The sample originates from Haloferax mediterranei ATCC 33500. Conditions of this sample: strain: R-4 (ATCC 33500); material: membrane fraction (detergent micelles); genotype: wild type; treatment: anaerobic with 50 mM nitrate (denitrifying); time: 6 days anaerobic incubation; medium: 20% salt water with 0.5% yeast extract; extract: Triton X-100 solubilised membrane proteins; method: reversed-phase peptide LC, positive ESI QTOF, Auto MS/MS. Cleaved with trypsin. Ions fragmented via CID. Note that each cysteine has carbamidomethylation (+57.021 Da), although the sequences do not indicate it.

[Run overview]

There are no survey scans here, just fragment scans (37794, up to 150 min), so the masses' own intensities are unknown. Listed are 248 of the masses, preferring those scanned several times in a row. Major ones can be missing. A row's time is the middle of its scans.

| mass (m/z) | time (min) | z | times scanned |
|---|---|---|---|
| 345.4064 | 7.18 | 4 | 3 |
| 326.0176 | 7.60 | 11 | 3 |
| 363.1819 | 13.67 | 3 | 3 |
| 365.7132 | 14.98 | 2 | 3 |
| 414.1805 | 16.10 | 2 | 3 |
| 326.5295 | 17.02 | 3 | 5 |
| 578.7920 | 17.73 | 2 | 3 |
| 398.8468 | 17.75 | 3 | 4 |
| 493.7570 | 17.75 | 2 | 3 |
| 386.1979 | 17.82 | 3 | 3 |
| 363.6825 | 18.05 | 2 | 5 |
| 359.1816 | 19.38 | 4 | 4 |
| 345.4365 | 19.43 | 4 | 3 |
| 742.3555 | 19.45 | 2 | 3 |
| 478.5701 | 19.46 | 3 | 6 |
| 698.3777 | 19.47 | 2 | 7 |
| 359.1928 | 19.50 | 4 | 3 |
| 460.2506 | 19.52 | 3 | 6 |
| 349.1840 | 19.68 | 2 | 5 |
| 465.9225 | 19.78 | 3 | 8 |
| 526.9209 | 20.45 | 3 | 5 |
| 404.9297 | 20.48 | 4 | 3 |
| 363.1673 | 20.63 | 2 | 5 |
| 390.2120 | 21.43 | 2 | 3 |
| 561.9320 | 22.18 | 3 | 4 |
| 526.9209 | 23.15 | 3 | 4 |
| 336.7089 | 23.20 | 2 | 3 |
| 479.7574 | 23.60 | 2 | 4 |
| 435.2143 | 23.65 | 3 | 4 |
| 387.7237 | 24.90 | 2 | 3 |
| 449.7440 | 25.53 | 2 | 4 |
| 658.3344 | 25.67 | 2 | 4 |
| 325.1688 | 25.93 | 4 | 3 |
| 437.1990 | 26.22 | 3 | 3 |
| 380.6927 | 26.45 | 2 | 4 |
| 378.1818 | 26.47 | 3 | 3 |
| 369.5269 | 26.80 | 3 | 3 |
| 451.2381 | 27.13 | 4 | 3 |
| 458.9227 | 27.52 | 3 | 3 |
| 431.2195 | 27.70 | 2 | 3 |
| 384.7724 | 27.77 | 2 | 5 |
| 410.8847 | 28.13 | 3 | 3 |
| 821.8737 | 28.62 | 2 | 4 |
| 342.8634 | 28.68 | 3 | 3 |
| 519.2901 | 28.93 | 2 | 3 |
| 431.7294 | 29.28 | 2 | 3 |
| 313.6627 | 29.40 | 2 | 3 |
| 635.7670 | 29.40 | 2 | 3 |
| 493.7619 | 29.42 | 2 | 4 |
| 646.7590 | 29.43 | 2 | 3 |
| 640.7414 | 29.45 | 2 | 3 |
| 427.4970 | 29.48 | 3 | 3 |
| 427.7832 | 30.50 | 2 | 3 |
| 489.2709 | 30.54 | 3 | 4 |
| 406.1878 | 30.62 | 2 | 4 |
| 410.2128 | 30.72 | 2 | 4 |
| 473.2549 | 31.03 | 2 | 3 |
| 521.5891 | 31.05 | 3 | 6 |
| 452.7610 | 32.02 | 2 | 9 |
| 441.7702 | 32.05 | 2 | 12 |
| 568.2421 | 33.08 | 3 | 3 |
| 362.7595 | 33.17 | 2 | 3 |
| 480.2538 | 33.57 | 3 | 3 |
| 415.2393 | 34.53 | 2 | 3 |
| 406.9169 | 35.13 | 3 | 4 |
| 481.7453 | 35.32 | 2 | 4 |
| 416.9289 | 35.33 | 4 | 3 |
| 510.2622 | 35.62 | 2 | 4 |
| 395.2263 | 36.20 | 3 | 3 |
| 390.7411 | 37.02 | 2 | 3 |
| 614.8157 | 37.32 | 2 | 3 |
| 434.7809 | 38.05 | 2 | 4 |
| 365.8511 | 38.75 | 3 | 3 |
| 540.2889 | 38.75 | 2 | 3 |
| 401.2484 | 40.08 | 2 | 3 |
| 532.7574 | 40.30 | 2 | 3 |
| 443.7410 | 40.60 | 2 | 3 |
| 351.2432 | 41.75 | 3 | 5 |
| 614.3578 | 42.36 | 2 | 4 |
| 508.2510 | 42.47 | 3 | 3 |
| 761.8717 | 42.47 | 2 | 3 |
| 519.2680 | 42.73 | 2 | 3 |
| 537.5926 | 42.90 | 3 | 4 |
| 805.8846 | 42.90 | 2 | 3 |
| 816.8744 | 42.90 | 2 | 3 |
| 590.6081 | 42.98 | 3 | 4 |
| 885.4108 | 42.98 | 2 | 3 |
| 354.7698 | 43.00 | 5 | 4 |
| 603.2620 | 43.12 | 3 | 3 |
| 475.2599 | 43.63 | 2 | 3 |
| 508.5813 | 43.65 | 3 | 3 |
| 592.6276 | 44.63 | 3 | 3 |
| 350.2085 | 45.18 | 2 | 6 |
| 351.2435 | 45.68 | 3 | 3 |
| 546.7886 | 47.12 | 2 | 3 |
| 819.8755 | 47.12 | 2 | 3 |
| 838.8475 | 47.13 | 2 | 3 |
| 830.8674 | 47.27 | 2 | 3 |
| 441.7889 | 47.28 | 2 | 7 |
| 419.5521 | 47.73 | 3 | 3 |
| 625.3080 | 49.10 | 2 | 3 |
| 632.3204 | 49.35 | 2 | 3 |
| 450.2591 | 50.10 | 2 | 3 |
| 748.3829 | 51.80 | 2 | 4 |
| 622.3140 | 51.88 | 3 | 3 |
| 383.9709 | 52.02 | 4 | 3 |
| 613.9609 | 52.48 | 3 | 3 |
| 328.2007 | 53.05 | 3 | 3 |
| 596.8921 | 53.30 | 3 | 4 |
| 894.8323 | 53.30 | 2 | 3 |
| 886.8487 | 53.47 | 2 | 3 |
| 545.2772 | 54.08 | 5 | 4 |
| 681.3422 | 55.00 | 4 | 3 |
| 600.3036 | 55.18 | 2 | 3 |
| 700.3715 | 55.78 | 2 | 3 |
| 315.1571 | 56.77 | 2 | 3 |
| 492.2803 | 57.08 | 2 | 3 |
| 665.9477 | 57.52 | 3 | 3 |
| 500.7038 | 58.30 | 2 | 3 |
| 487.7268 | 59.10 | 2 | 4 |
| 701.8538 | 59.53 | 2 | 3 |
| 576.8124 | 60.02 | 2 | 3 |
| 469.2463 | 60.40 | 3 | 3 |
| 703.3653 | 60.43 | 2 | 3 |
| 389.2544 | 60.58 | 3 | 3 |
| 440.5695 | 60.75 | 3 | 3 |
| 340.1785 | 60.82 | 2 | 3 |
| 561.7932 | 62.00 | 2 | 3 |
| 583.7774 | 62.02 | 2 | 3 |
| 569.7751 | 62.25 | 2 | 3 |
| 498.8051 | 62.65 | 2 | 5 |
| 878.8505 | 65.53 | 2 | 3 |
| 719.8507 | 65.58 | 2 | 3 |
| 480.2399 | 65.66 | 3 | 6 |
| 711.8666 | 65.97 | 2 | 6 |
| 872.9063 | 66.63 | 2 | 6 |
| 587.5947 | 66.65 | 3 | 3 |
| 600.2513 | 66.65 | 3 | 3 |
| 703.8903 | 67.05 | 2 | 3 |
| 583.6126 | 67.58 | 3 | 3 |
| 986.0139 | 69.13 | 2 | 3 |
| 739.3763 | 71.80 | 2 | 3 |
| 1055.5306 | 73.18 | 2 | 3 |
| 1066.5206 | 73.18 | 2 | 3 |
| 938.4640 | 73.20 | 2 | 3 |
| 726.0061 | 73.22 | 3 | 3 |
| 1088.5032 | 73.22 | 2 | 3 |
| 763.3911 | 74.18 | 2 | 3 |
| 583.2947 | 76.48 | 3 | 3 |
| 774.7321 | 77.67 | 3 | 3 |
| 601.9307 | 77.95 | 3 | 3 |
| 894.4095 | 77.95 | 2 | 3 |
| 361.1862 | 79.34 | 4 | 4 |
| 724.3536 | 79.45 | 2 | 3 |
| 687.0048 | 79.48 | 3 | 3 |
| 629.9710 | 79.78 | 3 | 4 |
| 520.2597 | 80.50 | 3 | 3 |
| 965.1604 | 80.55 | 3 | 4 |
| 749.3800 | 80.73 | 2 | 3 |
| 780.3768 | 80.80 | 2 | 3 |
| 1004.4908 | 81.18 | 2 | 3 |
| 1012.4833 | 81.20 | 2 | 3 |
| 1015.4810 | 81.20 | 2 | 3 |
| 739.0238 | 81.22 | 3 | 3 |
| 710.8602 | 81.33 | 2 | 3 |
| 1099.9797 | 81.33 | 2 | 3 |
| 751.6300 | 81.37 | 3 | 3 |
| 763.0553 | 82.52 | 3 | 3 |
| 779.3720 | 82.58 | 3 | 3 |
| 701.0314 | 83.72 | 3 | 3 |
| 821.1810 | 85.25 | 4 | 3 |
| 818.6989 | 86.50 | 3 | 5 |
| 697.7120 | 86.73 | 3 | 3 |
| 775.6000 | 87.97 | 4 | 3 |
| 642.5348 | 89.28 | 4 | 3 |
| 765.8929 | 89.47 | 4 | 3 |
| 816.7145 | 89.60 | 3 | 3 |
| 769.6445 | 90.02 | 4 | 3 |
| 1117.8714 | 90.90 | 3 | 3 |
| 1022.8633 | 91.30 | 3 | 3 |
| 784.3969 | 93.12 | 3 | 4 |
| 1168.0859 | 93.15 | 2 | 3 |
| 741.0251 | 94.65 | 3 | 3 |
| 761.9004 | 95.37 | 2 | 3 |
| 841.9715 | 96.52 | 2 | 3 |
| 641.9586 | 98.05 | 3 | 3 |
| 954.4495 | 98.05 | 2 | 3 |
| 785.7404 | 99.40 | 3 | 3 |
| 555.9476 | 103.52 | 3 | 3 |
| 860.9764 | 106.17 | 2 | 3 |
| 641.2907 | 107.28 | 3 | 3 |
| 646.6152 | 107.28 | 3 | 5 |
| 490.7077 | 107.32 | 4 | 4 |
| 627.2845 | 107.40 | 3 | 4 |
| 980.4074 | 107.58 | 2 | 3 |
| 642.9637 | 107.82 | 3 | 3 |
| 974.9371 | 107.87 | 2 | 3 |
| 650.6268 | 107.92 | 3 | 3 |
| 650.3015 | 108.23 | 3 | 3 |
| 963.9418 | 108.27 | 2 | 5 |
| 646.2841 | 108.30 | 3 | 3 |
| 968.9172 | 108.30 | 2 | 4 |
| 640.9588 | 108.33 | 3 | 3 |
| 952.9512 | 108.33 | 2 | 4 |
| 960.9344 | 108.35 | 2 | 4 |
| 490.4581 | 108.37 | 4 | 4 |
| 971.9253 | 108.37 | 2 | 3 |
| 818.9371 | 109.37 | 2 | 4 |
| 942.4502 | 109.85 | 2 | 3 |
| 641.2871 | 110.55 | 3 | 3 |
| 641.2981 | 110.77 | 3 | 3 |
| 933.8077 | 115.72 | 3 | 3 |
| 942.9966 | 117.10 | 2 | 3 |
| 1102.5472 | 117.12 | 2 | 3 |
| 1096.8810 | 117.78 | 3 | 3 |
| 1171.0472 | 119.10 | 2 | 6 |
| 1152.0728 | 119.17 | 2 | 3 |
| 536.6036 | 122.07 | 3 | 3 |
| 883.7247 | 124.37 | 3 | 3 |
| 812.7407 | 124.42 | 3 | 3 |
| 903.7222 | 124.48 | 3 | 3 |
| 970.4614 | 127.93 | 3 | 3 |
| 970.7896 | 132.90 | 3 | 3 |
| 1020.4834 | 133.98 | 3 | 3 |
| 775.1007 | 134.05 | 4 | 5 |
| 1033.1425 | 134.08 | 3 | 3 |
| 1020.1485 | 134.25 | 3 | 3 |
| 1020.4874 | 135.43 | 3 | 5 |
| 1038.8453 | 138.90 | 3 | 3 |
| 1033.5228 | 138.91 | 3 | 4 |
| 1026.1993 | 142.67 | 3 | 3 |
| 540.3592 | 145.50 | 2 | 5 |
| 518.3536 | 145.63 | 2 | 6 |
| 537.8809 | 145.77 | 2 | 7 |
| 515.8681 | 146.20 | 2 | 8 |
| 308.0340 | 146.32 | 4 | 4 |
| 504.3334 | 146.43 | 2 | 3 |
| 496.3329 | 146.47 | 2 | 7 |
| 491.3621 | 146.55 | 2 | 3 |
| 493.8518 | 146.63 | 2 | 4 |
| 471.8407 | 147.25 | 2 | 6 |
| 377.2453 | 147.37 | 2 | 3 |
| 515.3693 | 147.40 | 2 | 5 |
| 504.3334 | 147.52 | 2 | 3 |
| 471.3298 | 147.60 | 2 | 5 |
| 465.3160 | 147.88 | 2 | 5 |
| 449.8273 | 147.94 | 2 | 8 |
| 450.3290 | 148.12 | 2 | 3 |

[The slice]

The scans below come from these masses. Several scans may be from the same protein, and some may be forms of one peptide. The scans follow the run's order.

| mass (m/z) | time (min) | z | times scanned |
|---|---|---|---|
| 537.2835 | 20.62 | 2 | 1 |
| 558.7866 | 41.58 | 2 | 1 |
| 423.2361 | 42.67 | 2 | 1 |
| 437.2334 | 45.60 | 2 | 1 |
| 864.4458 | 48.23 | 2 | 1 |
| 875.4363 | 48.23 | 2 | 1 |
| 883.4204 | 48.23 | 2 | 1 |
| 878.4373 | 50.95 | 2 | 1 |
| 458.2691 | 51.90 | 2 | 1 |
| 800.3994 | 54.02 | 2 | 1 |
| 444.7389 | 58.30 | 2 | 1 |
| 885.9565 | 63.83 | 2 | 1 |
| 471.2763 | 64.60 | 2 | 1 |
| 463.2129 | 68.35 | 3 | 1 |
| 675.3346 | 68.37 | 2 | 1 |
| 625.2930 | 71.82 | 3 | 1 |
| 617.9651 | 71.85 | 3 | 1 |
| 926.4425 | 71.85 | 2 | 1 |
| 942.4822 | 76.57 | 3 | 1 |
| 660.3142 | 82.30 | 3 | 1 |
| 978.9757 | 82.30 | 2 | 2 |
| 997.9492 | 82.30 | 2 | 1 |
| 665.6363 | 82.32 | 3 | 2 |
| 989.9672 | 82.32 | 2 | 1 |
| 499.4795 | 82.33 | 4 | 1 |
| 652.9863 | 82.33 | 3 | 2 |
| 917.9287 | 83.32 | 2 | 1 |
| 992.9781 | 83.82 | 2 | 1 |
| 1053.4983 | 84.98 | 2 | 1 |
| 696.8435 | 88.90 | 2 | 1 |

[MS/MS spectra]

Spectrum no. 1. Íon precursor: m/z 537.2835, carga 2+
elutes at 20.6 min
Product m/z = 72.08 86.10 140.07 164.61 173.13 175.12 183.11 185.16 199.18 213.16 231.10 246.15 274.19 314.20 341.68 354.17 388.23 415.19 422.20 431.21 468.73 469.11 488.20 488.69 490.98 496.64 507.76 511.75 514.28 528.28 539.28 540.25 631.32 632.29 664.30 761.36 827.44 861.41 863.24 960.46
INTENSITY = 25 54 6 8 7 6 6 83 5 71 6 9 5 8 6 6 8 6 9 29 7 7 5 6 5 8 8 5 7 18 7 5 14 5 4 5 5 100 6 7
Ranking:
* LVTENENVR | 99%
Protein: HEAT repeat domain-containing protein (HFX_1018, I3R3C6)
Peaks accounted for: 72.08 is imm(V) | 86.10 is imm(L/I) | 175.12 is y1 | 185.16 is a2 | 213.16 is b2 | 231.10 is internal TE | 274.19 is y2 | 388.23 is y3 | 422.20 is y7-H2O++ | 431.21 is y7++ | 528.28 is prec-H2O++ | 539.28 is b5-H2O | 631.32 is y5 | 861.41 is y7 | 960.46 is y8

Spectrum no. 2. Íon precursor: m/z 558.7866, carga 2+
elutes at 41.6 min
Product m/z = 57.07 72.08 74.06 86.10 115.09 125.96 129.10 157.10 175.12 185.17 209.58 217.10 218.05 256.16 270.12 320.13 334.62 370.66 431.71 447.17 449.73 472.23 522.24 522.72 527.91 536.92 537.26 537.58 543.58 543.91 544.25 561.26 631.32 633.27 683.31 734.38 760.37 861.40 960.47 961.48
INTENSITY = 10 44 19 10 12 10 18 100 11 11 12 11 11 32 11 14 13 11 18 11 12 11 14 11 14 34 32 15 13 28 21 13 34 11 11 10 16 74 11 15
Compared with scan 1, this peptide measures about 43.01 Da heavier. Recurring here: scan 1's y1, y5, y7 and y8. Moved by the same mass: scan 1's b2 to 256.16.
Ranking:
* (+43.01)-LVTENENVR | 85%
Protein: HEAT repeat domain-containing protein (HFX_1018, I3R3C6)
Peaks accounted for: 72.08 is imm(V) | 74.06 is imm(T) | 86.10 is imm(L/I) | 157.10 is b1 | 175.12 is y1 | 256.16 is b2 | 631.32 is y5 | 861.40 is y7 | 960.47 is y8

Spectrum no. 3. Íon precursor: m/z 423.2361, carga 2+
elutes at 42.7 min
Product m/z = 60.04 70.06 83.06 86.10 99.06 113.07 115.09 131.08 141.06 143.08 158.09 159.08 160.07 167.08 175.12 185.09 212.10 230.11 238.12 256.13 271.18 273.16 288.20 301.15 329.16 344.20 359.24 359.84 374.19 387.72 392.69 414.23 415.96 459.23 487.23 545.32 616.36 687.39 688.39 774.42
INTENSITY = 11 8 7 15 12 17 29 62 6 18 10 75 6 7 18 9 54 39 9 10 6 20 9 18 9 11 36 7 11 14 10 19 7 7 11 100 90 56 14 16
Ranking:
* ASAAWALR | 99%
Protein: HEAT repeat domain-containing protein (HFX_1018, I3R3C6)
Peaks accounted for: 60.04 is imm(S) | 86.10 is imm(L/I) | 115.09 is internal AA-CO | 131.08 is a2 | 143.08 is internal AA | 158.09 is y1-NH3 | 159.08 is b2 | 175.12 is y1 | 212.10 is b3-H2O | 230.11 is b3 | 271.18 is y2-NH3 | 273.16 is a4 | 288.20 is y2 | 301.15 is b4 | 329.16 is internal AAW | 344.20 is y6++ | 359.24 is y3 | 387.72 is y7++ | 414.23 is prec-H2O++ | 487.23 is b5 | 545.32 is y4 | 616.36 is y5 | 687.39 is y6 | 774.42 is y7

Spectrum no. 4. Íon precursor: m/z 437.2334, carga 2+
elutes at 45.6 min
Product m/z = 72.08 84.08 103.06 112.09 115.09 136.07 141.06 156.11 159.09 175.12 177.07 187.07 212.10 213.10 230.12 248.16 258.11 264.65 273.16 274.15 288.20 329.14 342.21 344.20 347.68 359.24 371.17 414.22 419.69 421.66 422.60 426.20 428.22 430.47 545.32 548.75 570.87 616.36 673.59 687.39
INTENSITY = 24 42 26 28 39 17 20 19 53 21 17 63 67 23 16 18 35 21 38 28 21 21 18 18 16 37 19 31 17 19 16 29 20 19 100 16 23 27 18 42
Compared with scan 3, the neutral mass is about 27.99 Da heavier. Shared peaks include that scan's y1, y2, y3, y4, y5, y6 and y6++. Moved by the same mass: scan 3's b2 to 187.07, b3 to 258.11.
Ranking:
* (+27.99)-ASAAWALR | 55%
* AS(+27.99)AAWALR | 35%
Protein: HEAT repeat domain-containing protein (HFX_1018, I3R3C6)
Peaks accounted for (best match): 112.09 is imm(R-NH3) | 159.09 is imm(W) | 175.12 is y1 | 187.07 is b2 | 258.11 is b3 | 264.65 is y4-NH3++ | 273.16 is y4++ | 288.20 is y2 | 342.21 is y3-NH3 | 344.20 is y6++ | 359.24 is y3 | 428.22 is prec-H2O++ | 545.32 is y4 | 616.36 is y5 | 687.39 is y6

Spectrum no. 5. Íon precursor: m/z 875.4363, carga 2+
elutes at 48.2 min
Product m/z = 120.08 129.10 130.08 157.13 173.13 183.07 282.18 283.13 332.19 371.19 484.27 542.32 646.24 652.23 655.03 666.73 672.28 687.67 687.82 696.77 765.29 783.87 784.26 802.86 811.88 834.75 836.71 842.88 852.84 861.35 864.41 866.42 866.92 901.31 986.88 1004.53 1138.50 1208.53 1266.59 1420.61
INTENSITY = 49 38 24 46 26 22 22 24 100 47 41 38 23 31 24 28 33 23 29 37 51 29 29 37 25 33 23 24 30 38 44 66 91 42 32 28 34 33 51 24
Ranking:
* ALGEIGSEEATQPIANK with a sodium ion in place of a proton (+21.982 Da) (unlocalised) | 40%
Protein: HEAT repeat domain-containing protein (HFX_1018, I3R3C6), if the peptide is right
Peaks accounted for: 129.10 is y1-H2O | 130.08 is y1-NH3 | 332.19 is y3 | 371.19 is b4 | 484.27 is b5 | 542.32 is y5 | 866.42 is prec-H2O++ | 866.92 is prec-NH3++ | 1208.53 is b12 | 1266.59 is y12

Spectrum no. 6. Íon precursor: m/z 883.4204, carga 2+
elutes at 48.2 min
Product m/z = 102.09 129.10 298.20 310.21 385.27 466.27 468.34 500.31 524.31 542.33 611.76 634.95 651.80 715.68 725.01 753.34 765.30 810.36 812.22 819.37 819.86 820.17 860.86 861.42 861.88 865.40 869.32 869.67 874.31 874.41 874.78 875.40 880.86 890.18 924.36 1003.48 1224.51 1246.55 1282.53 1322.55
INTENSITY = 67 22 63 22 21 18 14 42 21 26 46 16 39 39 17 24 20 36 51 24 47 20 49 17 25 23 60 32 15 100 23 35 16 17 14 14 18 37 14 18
Ranking: no reliable match

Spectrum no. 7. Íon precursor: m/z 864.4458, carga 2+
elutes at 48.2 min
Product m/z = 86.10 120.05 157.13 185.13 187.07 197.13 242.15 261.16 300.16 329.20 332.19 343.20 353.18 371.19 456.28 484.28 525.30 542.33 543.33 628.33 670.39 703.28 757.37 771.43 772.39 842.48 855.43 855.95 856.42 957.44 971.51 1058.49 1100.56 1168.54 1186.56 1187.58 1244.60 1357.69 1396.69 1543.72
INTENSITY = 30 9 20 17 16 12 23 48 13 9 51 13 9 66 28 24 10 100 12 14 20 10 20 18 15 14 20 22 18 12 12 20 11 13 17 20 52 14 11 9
Ranking:
* ALGEIGSEEATQPIANK | 99%
Protein: HEAT repeat domain-containing protein (HFX_1018, I3R3C6)
Peaks accounted for: 86.10 is imm(L/I) | 157.13 is a2 | 185.13 is b2 | 242.15 is b3 | 261.16 is y2 | 300.16 is internal LGE | 332.19 is y3 | 343.20 is a4 | 353.18 is b4-H2O | 371.19 is b4 | 456.28 is a5 | 484.28 is b5 | 525.30 is y5-NH3 | 542.33 is y5 | 628.33 is b7 | 670.39 is y6 | 757.37 is b8 | 771.43 is y7 | 772.39 is y15++ | 842.48 is y8 | 855.43 is prec-H2O++ | 957.44 is b10 | 971.51 is y9 | 1058.49 is b11 | 1100.56 is y10 | 1168.54 is b12-H2O | 1186.56 is b12 | 1187.58 is y11 | 1244.60 is y12 | 1357.69 is y13 | 1396.69 is b14

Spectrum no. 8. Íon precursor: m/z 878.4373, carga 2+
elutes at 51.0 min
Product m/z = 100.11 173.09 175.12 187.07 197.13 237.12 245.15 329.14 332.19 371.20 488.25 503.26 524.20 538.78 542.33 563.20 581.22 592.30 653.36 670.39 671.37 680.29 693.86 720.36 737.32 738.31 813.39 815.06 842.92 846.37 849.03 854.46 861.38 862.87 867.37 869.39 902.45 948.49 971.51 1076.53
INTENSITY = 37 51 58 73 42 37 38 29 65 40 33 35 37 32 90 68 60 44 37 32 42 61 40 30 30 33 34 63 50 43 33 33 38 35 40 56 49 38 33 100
Ranking:
* ALGEIGS(+27.99)EEATQPIANK | 35%
Protein: HEAT repeat domain-containing protein (HFX_1018, I3R3C6), if the peptide is right
Peaks accounted for: 332.19 is y3 | 371.20 is b4 | 542.33 is y5 | 653.36 is y6-NH3 | 670.39 is y6 | 842.92 is y16++ | 971.51 is y9

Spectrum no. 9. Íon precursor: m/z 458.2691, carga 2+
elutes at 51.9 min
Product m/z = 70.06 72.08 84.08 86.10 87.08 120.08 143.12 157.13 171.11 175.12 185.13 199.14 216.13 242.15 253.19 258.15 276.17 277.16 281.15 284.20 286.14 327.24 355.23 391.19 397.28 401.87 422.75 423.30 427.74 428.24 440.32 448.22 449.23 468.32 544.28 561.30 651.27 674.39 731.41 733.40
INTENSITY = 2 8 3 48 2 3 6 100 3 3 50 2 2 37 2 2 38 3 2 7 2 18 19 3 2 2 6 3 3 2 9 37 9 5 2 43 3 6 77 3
Ranking:
* ALGLLGDTR | 99%
Protein: HEAT repeat domain-containing protein (HFX_1018, I3R3C6)
Peaks accounted for: 86.10 is imm(L/I) | 143.12 is internal LG-CO | 157.13 is a2 | 171.11 is internal LG | 175.12 is y1 | 185.13 is b2 | 242.15 is b3 | 258.15 is y2-H2O | 276.17 is y2 | 281.15 is y5++ | 284.20 is internal LGL | 286.14 is internal LGD | 327.24 is a4 | 355.23 is b4 | 391.19 is y3 | 397.28 is internal LGLL | 422.75 is y8++ | 440.32 is a5 | 448.22 is y4 | 468.32 is b5 | 544.28 is y5-NH3 | 561.30 is y5 | 674.39 is y6 | 731.41 is y7

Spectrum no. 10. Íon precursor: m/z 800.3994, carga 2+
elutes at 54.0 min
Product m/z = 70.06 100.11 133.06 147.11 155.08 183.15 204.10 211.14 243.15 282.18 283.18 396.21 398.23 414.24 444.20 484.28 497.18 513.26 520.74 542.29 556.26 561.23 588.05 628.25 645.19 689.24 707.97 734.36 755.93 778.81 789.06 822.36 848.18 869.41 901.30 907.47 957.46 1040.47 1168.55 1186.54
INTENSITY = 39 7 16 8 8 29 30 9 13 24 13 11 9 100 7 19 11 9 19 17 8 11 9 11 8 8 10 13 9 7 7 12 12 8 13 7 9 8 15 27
Relative to scan 7, this peptide measures about 128.09 Da lighter. Recurring here: scan 7's b5, b10 and b12. Shifted by that mass: that scan's y2 to 133.06 (y1 here), y3 to 204.10 (y2 here), y5 to 414.24 (y4 here), y6 to 542.29 (y5 here).
Ranking:
* ALGEIGSEEATQPIAN | 90%
Protein: HEAT repeat domain-containing protein (HFX_1018, I3R3C6)
Peaks accounted for: 70.06 is imm(P) | 133.06 is y1 | 183.15 is internal PI-CO | 204.10 is y2 | 211.14 is internal PI | 282.18 is internal PIA | 414.24 is y4 | 484.28 is b5 | 542.29 is y5 | 957.46 is b10 | 1168.55 is b12-H2O | 1186.54 is b12

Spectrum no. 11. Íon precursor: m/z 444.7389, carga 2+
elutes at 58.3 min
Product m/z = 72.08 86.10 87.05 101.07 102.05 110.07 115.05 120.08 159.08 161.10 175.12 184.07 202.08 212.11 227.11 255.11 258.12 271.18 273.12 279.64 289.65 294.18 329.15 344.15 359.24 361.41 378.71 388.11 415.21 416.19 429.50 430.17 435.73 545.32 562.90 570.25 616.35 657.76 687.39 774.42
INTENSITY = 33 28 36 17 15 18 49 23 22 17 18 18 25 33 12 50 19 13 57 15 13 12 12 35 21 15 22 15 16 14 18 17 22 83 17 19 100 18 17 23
Compared with scan 3, this peptide measures about 43.01 Da heavier. Recurring here: that scan's y1, y3, y4, y5, y6 and y7. Shifted by that mass: that scan's b2 to 202.08, b3 to 273.12, b4 to 344.15.
Ranking:
* (+43.01)-ASAAWALR | 90%
Protein: HEAT repeat domain-containing protein (HFX_1018, I3R3C6)
Peaks accounted for: 86.10 is imm(L/I) | 87.05 is a1 | 115.05 is b1 | 175.12 is y1 | 184.07 is b2-H2O | 202.08 is b2 | 255.11 is b3-H2O | 258.12 is internal AW | 271.18 is y2-NH3 | 273.12 is b3 | 344.15 is b4 | 359.24 is y3 | 378.71 is y7-H2O++ | 416.19 is internal SAAW | 435.73 is prec-H2O++ | 545.32 is y4 | 616.35 is y5 | 687.39 is y6 | 774.42 is y7

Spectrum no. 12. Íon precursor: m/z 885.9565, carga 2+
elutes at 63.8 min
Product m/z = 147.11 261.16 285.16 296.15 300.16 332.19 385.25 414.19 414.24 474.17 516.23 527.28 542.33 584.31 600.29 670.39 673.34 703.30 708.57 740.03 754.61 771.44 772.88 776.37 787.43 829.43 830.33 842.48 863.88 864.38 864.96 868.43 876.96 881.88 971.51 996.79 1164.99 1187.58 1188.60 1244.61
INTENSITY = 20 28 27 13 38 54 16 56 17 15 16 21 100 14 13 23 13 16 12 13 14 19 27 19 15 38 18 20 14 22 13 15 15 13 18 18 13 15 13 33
Against scan 7, the neutral mass is about 43.02 Da heavier. Recurring here: scan 7's y3, y5, y6, y7, y8, y9, y11 and y12.
Ranking:
* (+43.01)-ALGEIGSEEATQPIANK | 90%
Protein: HEAT repeat domain-containing protein (HFX_1018, I3R3C6)
Peaks accounted for: 147.11 is y1 | 261.16 is y2 | 285.16 is b3 | 300.16 is internal LGE | 332.19 is y3 | 414.19 is b4 | 527.28 is b5 | 542.33 is y5 | 584.31 is b6 | 670.39 is y6 | 771.44 is y7 | 842.48 is y8 | 876.96 is prec-H2O++ | 971.51 is y9 | 1187.58 is y11 | 1244.61 is y12

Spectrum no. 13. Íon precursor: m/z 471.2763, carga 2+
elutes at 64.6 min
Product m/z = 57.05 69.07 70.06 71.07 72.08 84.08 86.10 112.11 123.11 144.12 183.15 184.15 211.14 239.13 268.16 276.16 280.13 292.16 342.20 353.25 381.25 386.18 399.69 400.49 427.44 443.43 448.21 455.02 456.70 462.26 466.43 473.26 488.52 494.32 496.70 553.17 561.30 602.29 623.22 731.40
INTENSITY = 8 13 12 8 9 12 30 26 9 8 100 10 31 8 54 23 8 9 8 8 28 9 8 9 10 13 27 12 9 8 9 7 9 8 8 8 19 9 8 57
Against scan 9, this peptide measures about 26.01 Da heavier. The peaks in common include that scan's y2, y4, y5 and y7. Shifted by that mass: scan 9's b2 to 211.14, b3 to 268.16, b4 to 381.25, b5 to 494.32.
Ranking:
* (+26.02)-ALGLLGDTR | 85%
Protein: HEAT repeat domain-containing protein (HFX_1018, I3R3C6)
Peaks accounted for: 70.06 is a1 | 86.10 is imm(L/I) | 183.15 is a2 | 211.14 is b2 | 268.16 is b3 | 276.16 is y2 | 353.25 is a4 | 381.25 is b4 | 448.21 is y4 | 462.26 is prec-H2O++ | 494.32 is b5 | 561.30 is y5 | 731.40 is y7

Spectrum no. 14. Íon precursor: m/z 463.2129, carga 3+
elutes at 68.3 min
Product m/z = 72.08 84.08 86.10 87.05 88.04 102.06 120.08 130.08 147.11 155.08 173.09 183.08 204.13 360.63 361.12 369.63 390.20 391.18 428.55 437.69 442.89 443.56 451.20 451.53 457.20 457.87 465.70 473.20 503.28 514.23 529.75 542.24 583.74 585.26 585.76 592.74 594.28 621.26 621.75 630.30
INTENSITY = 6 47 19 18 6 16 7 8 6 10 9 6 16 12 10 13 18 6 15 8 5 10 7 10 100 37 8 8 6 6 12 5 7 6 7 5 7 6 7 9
Ranking:
* EAELAADFLGEGK + a potassium ion in place of a proton (+37.956 Da) (site open) | 90%
Protein: HEAT repeat domain-containing protein (HFX_1018, I3R3C6)
Peaks accounted for: 84.08 is imm(K-NH3) | 86.10 is imm(L/I) | 102.06 is a1 | 120.08 is imm(F) | 130.08 is y1-NH3 | 173.09 is a2 | 183.08 is b2-H2O | 204.13 is y2 | 390.20 is y4 | 437.69 is y8++ | 457.20 is prec-H2O+++ | 503.28 is y5 | 529.75 is y10++ | 585.26 is y11-H2O++ | 585.76 is y11-NH3++ | 594.28 is y11++

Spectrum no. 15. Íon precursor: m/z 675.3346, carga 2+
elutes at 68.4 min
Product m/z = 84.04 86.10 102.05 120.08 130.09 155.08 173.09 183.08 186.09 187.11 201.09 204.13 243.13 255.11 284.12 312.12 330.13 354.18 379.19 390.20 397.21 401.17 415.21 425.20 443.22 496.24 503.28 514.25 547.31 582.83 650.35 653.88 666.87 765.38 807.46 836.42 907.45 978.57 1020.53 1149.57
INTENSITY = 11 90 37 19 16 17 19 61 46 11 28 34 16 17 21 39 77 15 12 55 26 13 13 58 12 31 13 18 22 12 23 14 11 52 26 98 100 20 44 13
Compared with scan 14, this peptide measures about 37.96 Da lighter. Recurring here: scan 14's y2, y4 and y5.
Ranking:
* EAELAADFLGEGK | 99%
Protein: HEAT repeat domain-containing protein (HFX_1018, I3R3C6)
Peaks accounted for: 84.04 is imm(E-H2O) | 86.10 is imm(L/I) | 102.05 is a1 | 120.08 is imm(F) | 130.09 is y1-NH3 | 173.09 is a2 | 183.08 is b2-H2O | 187.11 is y2-NH3 | 201.09 is b2 | 204.13 is y2 | 243.13 is internal EL | 312.12 is b3-H2O | 330.13 is b3 | 390.20 is y4 | 425.20 is b4-H2O | 443.22 is b4 | 496.24 is b5-H2O | 503.28 is y5 | 514.25 is b5 | 650.35 is y6 | 765.38 is y7 | 836.42 is y8 | 907.45 is y9 | 1020.53 is y10 | 1149.57 is y11

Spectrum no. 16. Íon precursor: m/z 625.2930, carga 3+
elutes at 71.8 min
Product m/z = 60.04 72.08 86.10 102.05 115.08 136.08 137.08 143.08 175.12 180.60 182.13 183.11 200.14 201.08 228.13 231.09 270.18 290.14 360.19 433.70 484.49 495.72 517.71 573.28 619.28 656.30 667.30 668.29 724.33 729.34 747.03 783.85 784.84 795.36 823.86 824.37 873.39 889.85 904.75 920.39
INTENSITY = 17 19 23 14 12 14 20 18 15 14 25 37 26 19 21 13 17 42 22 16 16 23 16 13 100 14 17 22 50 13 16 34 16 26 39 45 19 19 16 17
Ranking:
* QVGTESALEAAAGYVDDR, carrying a sodium ion in place of a proton (+21.982 Da) at an undetermined site | 40%
Protein: HEAT repeat domain-containing protein (HFX_1018, I3R3C6), if the peptide is right
Peaks accounted for: 60.04 is imm(S) | 72.08 is imm(V) | 86.10 is imm(L/I) | 102.05 is imm(E) | 136.08 is imm(Y) | 143.08 is internal AA | 175.12 is y1 | 200.14 is a2 | 228.13 is b2 | 290.14 is y2 | 433.70 is y8++ | 619.28 is prec-H2O+++ | 656.30 is b7-NH3 | 667.30 is y5 | 724.33 is y6 | 795.36 is y7 | 823.86 is y16++ | 824.37 is y16++ iso1 | 873.39 is y17++ | 920.39 is b9-NH3

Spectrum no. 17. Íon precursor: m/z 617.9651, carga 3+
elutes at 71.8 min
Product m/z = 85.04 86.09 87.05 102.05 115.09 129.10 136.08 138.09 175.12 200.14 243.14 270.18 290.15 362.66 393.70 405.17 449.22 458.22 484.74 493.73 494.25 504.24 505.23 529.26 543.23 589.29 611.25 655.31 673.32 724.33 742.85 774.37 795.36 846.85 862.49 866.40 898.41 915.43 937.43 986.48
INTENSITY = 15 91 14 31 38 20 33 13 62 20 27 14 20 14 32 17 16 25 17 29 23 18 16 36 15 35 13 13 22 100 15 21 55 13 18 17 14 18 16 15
Ranking:
* QVGTESALEAAAGYVDDR | 99%
Protein: HEAT repeat domain-containing protein (HFX_1018, I3R3C6)
Peaks accounted for: 86.09 is imm(L/I) | 102.05 is imm(E) | 136.08 is imm(Y) | 175.12 is y1 | 200.14 is a2 | 243.14 is internal LE | 290.15 is y2 | 362.66 is y6++ | 405.17 is y3 | 504.24 is y4 | 655.31 is b7-H2O | 673.32 is b7 | 724.33 is y6 | 795.36 is y7 | 866.40 is y8 | 898.41 is b9-NH3 | 915.43 is b9 | 937.43 is y9 | 986.48 is b10

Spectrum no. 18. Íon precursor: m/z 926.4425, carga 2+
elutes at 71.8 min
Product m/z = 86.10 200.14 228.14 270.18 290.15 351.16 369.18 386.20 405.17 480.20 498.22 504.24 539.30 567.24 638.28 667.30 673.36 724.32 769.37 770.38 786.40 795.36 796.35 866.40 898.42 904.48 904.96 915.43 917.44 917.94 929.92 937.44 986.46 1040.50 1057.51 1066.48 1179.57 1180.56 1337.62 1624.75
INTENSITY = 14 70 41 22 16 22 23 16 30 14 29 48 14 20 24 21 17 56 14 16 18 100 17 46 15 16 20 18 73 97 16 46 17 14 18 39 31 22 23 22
Same neutral mass as scan 17, in a different charge state and at about the same time. The peaks in common include that scan's b10, y2, y3, y4, y6, y7, y8 and y9.
Ranking:
* QVGTESALEAAAGYVDDR | 99%
Protein: HEAT repeat domain-containing protein (HFX_1018, I3R3C6)
Peaks accounted for: 86.10 is imm(L/I) | 200.14 is a2 | 228.14 is b2 | 290.15 is y2 | 369.18 is b4-NH3 | 386.20 is b4 | 405.17 is y3 | 498.22 is b5-NH3 | 504.24 is y4 | 667.30 is y5 | 724.32 is y6 | 769.37 is b8-NH3 | 786.40 is b8 | 795.36 is y7 | 866.40 is y8 | 898.42 is b9-NH3 | 915.43 is b9 | 917.44 is prec-H2O++ | 917.94 is prec-NH3++ | 937.44 is y9 | 986.46 is b10 | 1040.50 is b11-NH3 | 1057.51 is b11 | 1066.48 is y10 | 1179.57 is y11 | 1337.62 is y13 | 1624.75 is y16

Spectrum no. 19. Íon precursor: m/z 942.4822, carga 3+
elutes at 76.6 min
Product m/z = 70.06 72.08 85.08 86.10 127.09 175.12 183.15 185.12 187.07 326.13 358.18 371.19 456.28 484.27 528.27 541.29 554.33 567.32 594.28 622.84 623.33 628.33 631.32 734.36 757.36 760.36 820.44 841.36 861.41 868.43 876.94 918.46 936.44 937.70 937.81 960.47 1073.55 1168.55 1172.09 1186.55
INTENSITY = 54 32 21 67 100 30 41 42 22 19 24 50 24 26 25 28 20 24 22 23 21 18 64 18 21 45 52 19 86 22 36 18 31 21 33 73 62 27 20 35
Relative to scan 2, this peptide measures about 1708.87 Da heavier. Shared peaks include that scan's y1, y5, y7 and y8.
Ranking:
* ALGEIGSEEATQPIANK(+43.01)LVTENENVR | 90%
Protein: HEAT repeat domain-containing protein (HFX_1018, I3R3C6)
Peaks accounted for: 70.06 is imm(P) | 72.08 is imm(V) | 86.10 is imm(L/I) | 175.12 is y1 | 185.12 is b2 | 187.07 is internal GE | 371.19 is b4 | 456.28 is a5 | 484.27 is b5 | 528.27 is y9-H2O++ | 541.29 is b6 | 567.32 is internal PIANK(+43.01) | 622.84 is y10++ | 628.33 is b7 | 631.32 is y5 | 757.36 is b8 | 760.36 is y6 | 820.44 is y14++ | 861.41 is y7 | 868.43 is b17-NH3++ | 876.94 is b17++ | 960.47 is y8 | 1073.55 is y9 | 1168.55 is b12-H2O | 1186.55 is b12

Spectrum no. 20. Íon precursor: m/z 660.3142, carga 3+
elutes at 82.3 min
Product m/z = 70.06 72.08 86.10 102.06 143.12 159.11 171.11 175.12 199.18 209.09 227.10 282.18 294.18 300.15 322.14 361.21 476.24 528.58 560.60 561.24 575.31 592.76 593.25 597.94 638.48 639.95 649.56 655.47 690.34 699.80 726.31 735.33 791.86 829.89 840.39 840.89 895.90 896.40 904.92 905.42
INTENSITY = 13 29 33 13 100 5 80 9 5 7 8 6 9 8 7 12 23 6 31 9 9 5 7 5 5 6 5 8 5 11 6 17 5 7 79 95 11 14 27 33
Ranking:
* AVEPLADVLEDDDVDSVR with a sodium ion in place of a proton (+21.982 Da); the site is not settled | 90%
Protein: HEAT repeat domain-containing protein (HFX_1018, I3R3C6)
Peaks accounted for: 70.06 is imm(P) | 72.08 is imm(V) | 86.10 is imm(L/I) | 102.06 is imm(E) | 143.12 is a2 | 171.11 is b2 | 175.12 is y1 | 209.09 is internal EP-H2O | 227.10 is internal EP | 282.18 is internal PLA | 300.15 is b3 | 361.21 is y3 | 476.24 is y4 | 575.31 is y5 | 592.76 is y10++ | 690.34 is y6 | 699.80 is y12++ | 726.31 is y13-H2O++ | 735.33 is y13++ | 791.86 is y14++ | 840.39 is y15++ | 840.89 is y15++ iso1 | 895.90 is y16-H2O++ | 896.40 is y16-NH3++ | 904.92 is y16++ | 905.42 is y16++ iso1

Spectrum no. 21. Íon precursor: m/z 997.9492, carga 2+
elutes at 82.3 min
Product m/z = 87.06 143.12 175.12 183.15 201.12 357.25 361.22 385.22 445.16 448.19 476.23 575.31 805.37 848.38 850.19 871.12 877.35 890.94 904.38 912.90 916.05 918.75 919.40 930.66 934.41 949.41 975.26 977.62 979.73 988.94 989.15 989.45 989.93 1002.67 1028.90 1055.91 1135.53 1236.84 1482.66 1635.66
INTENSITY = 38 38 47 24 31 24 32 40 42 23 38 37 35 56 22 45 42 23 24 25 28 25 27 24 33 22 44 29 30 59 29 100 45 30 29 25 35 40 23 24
Ranking:
* AVEPLADVLEDDDVDSVR and a calcium ion in place of two protons (+37.947 Da), position not fixed by the fragments | 40%
Protein: HEAT repeat domain-containing protein (HFX_1018, I3R3C6), if the peptide is right
Peaks accounted for: 143.12 is a2 | 175.12 is y1 | 361.22 is y3 | 445.16 is internal DDDV | 575.31 is y5 | 805.37 is y7 | 904.38 is y16-NH3++ | 912.90 is y16++ | 988.94 is prec-H2O++

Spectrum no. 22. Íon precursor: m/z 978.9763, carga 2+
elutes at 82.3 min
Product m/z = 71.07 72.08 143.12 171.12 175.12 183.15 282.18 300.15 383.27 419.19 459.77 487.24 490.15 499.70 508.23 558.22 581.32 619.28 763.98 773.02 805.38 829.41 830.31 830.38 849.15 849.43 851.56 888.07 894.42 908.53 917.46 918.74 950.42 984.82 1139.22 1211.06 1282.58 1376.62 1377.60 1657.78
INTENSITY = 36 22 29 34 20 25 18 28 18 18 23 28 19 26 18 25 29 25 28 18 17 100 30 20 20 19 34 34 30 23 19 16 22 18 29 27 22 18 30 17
Compared with scan 20, this peptide measures about 21.98 Da lighter. The peaks in common include scan 20's b2, b3 and y1. Shifted by that mass, divided by the ion's charge: that scan's y15++ to 829.41.
Ranking:
* AVEPLADVLEDDDVDSVR | 90%
Protein: HEAT repeat domain-containing protein (HFX_1018, I3R3C6)
Peaks accounted for: 72.08 is imm(V) | 143.12 is a2 | 171.12 is b2 | 175.12 is y1 | 300.15 is b3 | 581.32 is b6 | 805.38 is y7 | 829.41 is y15++ | 908.53 is b9 | 1376.62 is y12 | 1657.78 is y15

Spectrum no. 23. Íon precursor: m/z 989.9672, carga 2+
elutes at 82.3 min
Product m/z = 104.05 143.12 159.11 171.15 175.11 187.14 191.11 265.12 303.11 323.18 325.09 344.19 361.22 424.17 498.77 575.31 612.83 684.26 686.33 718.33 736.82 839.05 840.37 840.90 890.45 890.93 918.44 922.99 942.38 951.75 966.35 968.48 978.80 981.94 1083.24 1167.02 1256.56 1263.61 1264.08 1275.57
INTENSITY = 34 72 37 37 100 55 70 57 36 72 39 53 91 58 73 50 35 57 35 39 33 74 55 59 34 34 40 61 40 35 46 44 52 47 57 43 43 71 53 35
Ranking: not identified

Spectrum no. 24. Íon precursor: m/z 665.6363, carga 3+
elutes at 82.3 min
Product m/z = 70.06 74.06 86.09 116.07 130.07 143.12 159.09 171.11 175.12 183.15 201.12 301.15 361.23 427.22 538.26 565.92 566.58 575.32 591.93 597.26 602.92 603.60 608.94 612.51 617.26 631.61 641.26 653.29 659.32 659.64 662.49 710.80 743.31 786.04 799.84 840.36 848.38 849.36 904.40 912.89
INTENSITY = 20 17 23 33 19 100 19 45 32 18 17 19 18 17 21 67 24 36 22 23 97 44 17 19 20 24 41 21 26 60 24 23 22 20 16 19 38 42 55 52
Ranking:
* AVEPLADVLEDDDVDSVR with a potassium ion in place of a proton (+37.956 Da); the site is not settled | 40%
Protein: HEAT repeat domain-containing protein (HFX_1018, I3R3C6), if the peptide is right
Peaks accounted for: 70.06 is imm(P) | 86.09 is imm(L/I) | 143.12 is a2 | 171.11 is b2 | 175.12 is y1 | 361.23 is y3 | 565.92 is y15+++ | 575.32 is y5 | 608.94 is y16+++ | 659.64 is prec-H2O+++ | 743.31 is y13++ | 799.84 is y14++ | 848.38 is y15++ | 904.40 is y16-NH3++ | 912.89 is y16++

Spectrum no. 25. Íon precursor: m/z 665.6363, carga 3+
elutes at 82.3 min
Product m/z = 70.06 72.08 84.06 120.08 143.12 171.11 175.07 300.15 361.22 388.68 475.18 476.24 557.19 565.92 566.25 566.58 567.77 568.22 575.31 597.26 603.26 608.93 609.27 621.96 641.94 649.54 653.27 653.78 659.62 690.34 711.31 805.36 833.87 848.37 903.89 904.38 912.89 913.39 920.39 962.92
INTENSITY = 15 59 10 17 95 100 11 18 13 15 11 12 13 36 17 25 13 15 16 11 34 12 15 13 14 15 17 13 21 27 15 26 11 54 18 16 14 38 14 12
Ranking:
* AVEPLADVLEDDDVDSVR with a calcium ion in place of two protons (+37.947 Da) (unlocalised) | 40%
Protein: HEAT repeat domain-containing protein (HFX_1018, I3R3C6), if the peptide is right
Peaks accounted for: 70.06 is imm(P) | 72.08 is imm(V) | 143.12 is a2 | 171.11 is b2 | 300.15 is b3 | 361.22 is y3 | 476.24 is y4 | 575.31 is y5 | 608.93 is y16+++ | 659.62 is prec-H2O+++ | 690.34 is y6 | 805.36 is y7 | 848.37 is y15++ | 903.89 is y16-H2O++ | 904.38 is y16-NH3++ | 912.89 is y16++ | 920.39 is y8

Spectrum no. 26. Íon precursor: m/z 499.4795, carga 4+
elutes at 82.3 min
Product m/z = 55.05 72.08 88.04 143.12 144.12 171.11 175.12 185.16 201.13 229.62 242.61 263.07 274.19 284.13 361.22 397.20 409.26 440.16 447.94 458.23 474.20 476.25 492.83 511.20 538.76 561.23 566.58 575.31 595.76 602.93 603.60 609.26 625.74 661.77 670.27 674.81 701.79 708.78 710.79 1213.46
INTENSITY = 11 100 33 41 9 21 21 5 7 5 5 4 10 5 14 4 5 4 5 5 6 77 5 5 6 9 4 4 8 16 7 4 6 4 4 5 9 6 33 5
Ranking:
* AVEPLADVLEDDDVDSVR and a potassium ion in place of a proton (+37.956 Da), position not fixed by the fragments | 40%
Protein: HEAT repeat domain-containing protein (HFX_1018, I3R3C6), if the peptide is right
Peaks accounted for: 72.08 is imm(V) | 88.04 is imm(D) | 143.12 is a2 | 171.11 is b2 | 175.12 is y1 | 229.62 is y4-H2O++ | 274.19 is y2 | 361.22 is y3 | 458.23 is y4-H2O | 476.25 is y4 | 575.31 is y5

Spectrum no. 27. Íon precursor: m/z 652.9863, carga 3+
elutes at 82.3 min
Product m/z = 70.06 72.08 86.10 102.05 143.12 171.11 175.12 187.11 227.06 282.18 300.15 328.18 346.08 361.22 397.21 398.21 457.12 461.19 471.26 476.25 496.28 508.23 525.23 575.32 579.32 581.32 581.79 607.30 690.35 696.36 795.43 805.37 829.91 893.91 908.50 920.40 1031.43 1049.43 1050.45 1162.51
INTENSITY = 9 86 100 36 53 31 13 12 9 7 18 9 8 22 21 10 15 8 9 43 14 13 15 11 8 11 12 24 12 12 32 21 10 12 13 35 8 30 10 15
Same neutral mass as scan 22, at another charge and at about the same time. Recurring here: scan 22's b2, b3, b6, y1 and y7.
Ranking:
* AVEPLADVLEDDDVDSVR | 99%
Protein: HEAT repeat domain-containing protein (HFX_1018, I3R3C6)
Peaks accounted for: 70.06 is imm(P) | 72.08 is imm(V) | 86.10 is imm(L/I) | 102.05 is imm(E) | 143.12 is a2 | 171.11 is b2 | 175.12 is y1 | 187.11 is internal SV | 300.15 is b3 | 361.22 is y3 | 397.21 is b4 | 476.25 is y4 | 496.28 is internal PLADV | 525.23 is y9++ | 575.32 is y5 | 581.32 is b6 | 690.35 is y6 | 696.36 is b7 | 795.43 is b8 | 805.37 is y7 | 893.91 is y16++ | 908.50 is b9 | 920.40 is y8 | 1031.43 is y9-H2O | 1049.43 is y9 | 1162.51 is y10

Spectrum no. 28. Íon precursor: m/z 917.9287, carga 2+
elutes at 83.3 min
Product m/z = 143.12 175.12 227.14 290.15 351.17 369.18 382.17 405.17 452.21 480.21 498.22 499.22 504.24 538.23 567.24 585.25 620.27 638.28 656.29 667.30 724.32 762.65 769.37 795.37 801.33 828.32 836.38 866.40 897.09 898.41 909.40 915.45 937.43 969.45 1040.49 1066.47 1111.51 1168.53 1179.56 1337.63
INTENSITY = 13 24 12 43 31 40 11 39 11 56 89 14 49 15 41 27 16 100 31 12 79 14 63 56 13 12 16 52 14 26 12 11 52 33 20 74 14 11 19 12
Relative to scan 18, the neutral mass is about 17.03 Da lighter. Shared peaks include scan 18's y5, y6, y7, y8, y9, y10, y11 and y13. Moved by the same mass: scan 18's b4 to 369.18, b8 to 769.37, b9 to 898.41, b10 to 969.45, b11 to 1040.49.
Ranking:
* (-17.03)-QVGTESALEAAAGYVDDR | 99%
Protein: HEAT repeat domain-containing protein (HFX_1018, I3R3C6)
Peaks accounted for: 175.12 is y1 | 290.15 is y2 | 351.17 is b4-H2O | 369.18 is b4 | 405.17 is y3 | 480.21 is b5-H2O | 498.22 is b5 | 504.24 is y4 | 567.24 is b6-H2O | 585.25 is b6 | 638.28 is b7-H2O | 656.29 is b7 | 667.30 is y5 | 724.32 is y6 | 769.37 is b8 | 795.37 is y7 | 866.40 is y8 | 898.41 is b9 | 909.40 is prec-NH3++ | 937.43 is y9 | 969.45 is b10 | 1040.49 is b11 | 1066.47 is y10 | 1111.51 is b12 | 1168.53 is b13 | 1179.56 is y11 | 1337.63 is y13

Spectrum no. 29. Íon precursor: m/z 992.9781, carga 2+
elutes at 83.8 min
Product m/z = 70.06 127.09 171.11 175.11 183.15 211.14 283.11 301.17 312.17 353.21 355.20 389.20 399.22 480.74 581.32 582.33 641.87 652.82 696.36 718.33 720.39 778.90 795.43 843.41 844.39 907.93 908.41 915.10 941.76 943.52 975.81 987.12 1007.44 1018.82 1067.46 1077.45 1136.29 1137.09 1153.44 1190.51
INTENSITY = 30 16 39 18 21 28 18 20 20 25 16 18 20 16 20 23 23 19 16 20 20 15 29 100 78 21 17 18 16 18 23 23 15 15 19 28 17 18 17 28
Ranking:
* AVEPLADVLEDDDVDS(+27.99)VR | 35%
Protein: HEAT repeat domain-containing protein (HFX_1018, I3R3C6), if the peptide is right
Peaks accounted for: 70.06 is imm(P) | 171.11 is b2 | 581.32 is b6 | 696.36 is b7 | 718.33 is y6 | 795.43 is b8 | 843.41 is y15++ | 907.93 is y16++ | 1077.45 is y9 | 1190.51 is y10

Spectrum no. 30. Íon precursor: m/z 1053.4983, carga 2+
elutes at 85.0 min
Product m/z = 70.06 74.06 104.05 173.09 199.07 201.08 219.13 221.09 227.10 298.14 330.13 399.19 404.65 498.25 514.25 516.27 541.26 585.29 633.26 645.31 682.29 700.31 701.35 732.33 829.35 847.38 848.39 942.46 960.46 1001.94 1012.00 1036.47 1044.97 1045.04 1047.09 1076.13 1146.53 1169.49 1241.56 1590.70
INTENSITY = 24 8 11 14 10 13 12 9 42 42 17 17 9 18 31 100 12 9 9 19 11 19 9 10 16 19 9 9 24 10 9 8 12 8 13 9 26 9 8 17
Relative to scan 15, this peptide measures about 756.33 Da heavier. The peaks in common include that scan's b2, b3 and b5.
Ranking:
* EAELAADFLGEGK(+43.01)SEPEATV | 90%
Protein: HEAT repeat domain-containing protein (HFX_1018, I3R3C6)
Peaks accounted for: 70.06 is imm(P) | 173.09 is a2 | 201.08 is b2 | 219.13 is y2 | 227.10 is internal EP | 298.14 is internal PEA | 330.13 is b3 | 399.19 is internal PEAT | 498.25 is y5-H2O | 514.25 is b5 | 516.27 is y5 | 585.29 is b6 | 645.31 is y6 | 682.29 is b7-H2O | 700.31 is b7 | 732.33 is y7 | 829.35 is b8-H2O | 847.38 is b8 | 942.46 is b9-H2O | 960.46 is b9 | 1044.97 is prec-NH3++ | 1146.53 is b11 | 1590.70 is b15

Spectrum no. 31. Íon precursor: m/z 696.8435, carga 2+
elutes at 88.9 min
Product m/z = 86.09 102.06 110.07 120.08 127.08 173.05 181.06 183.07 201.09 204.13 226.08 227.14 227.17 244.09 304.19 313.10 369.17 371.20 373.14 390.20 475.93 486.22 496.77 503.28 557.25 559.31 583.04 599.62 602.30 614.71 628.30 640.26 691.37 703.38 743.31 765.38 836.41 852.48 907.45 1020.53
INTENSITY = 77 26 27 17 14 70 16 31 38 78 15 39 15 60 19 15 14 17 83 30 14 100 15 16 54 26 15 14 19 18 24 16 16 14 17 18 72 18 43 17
Against scan 15, the neutral mass is about 43.02 Da heavier. Shared peaks include scan 15's y2, y4, y5, y7, y8, y9 and y10. Shifted by that mass: that scan's b5 to 557.25.
Ranking:
* (+43.01)-EAELAADFLGEGK | 90%
Protein: HEAT repeat domain-containing protein (HFX_1018, I3R3C6)
Peaks accounted for: 86.09 is imm(L/I) | 102.06 is imm(E) | 120.08 is imm(F) | 173.05 is b1 | 183.07 is internal AE-H2O | 201.09 is internal AE | 204.13 is y2 | 244.09 is b2 | 373.14 is b3 | 390.20 is y4 | 486.22 is b4 | 503.28 is y5 | 557.25 is b5 | 602.30 is y12-NH3++ | 628.30 is b6 | 743.31 is b7 | 765.38 is y7 | 836.41 is y8 | 907.45 is y9 | 1020.53 is y10

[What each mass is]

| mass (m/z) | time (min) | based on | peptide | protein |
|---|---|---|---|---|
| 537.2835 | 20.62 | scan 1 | LVTENENVR | HEAT repeat domain-containing protein (I3R3C6) |
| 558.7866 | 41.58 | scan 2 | (+43.01)-LVTENENVR | HEAT repeat domain-containing protein (I3R3C6) |
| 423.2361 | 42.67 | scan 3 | ASAAWALR | HEAT repeat domain-containing protein (I3R3C6) |
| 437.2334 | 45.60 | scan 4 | (+27.99)-ASAAWALR (site uncertain) | HEAT repeat domain-containing protein (I3R3C6) |
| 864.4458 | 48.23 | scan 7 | ALGEIGSEEATQPIANK | HEAT repeat domain-containing protein (I3R3C6) |
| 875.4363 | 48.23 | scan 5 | ALGEIGSEEATQPIANK with a sodium ion in place of a proton (+21.982 Da); the site is not settled (only a guess) | HEAT repeat domain-containing protein (I3R3C6), if the peptide is right |
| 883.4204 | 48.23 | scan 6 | unassigned | - |
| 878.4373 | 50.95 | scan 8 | ALGEIGS(+27.99)EEATQPIANK (only a guess) | HEAT repeat domain-containing protein (I3R3C6), if the peptide is right |
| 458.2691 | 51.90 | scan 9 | ALGLLGDTR | HEAT repeat domain-containing protein (I3R3C6) |
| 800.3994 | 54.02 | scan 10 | ALGEIGSEEATQPIAN | HEAT repeat domain-containing protein (I3R3C6) |
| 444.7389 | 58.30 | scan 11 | (+43.01)-ASAAWALR | HEAT repeat domain-containing protein (I3R3C6) |
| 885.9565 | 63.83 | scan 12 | (+43.01)-ALGEIGSEEATQPIANK | HEAT repeat domain-containing protein (I3R3C6) |
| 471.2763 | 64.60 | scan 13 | (+26.02)-ALGLLGDTR | HEAT repeat domain-containing protein (I3R3C6) |
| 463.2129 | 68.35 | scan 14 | EAELAADFLGEGK with a potassium ion in place of a proton (+37.956 Da); the site is not settled | HEAT repeat domain-containing protein (I3R3C6) |
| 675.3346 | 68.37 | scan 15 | EAELAADFLGEGK | HEAT repeat domain-containing protein (I3R3C6) |
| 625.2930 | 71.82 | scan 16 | QVGTESALEAAAGYVDDR and a sodium ion in place of a proton (+21.982 Da), position not fixed by the fragments (only a guess) | HEAT repeat domain-containing protein (I3R3C6), if the peptide is right |
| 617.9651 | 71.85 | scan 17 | QVGTESALEAAAGYVDDR | HEAT repeat domain-containing protein (I3R3C6) |
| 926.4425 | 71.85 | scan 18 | QVGTESALEAAAGYVDDR | HEAT repeat domain-containing protein (I3R3C6) |
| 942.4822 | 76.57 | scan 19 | ALGEIGSEEATQPIANK(+43.01)LVTENENVR | HEAT repeat domain-containing protein (I3R3C6) |
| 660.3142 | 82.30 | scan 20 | AVEPLADVLEDDDVDSVR with a sodium ion in place of a proton (+21.982 Da); the site is not settled | HEAT repeat domain-containing protein (I3R3C6) |
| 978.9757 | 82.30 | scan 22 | AVEPLADVLEDDDVDSVR | HEAT repeat domain-containing protein (I3R3C6) |
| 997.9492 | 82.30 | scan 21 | AVEPLADVLEDDDVDSVR with a calcium ion in place of two protons (+37.947 Da) (unlocalised) (only a guess) | HEAT repeat domain-containing protein (I3R3C6), if the peptide is right |
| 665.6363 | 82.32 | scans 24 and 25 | AVEPLADVLEDDDVDSVR, carrying a calcium ion in place of two protons (+37.947 Da) at an undetermined site (only a guess) | HEAT repeat domain-containing protein (I3R3C6), if the peptide is right |
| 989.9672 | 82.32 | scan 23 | unassigned | - |
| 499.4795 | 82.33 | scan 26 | AVEPLADVLEDDDVDSVR with a potassium ion in place of a proton (+37.956 Da) (unlocalised) (only a guess) | HEAT repeat domain-containing protein (I3R3C6), if the peptide is right |
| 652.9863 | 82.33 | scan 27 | AVEPLADVLEDDDVDSVR | HEAT repeat domain-containing protein (I3R3C6) |
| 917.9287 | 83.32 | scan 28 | (-17.03)-QVGTESALEAAAGYVDDR | HEAT repeat domain-containing protein (I3R3C6) |
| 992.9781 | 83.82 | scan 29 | AVEPLADVLEDDDVDS(+27.99)VR (only a guess) | HEAT repeat domain-containing protein (I3R3C6), if the peptide is right |
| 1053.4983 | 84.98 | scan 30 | EAELAADFLGEGK(+43.01)SEPEATV | HEAT repeat domain-containing protein (I3R3C6) |
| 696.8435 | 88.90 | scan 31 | (+43.01)-EAELAADFLGEGK | HEAT repeat domain-containing protein (I3R3C6) |

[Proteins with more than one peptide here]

- Scans 1, 2, 3, 4, 7, 9, 10, 11, 12, 13, 14, 15, 17, 18, 19, 20, 22, 27, 28, 30 and 31: 10 peptides of HEAT repeat domain-containing protein (HFX_1018, I3R3C6). These scans cover residues 311-336, 342-394 and 401-420 of its 420 residues. Scans 5, 8, 16, 21, 24, 25, 26 and 29 may belong here too.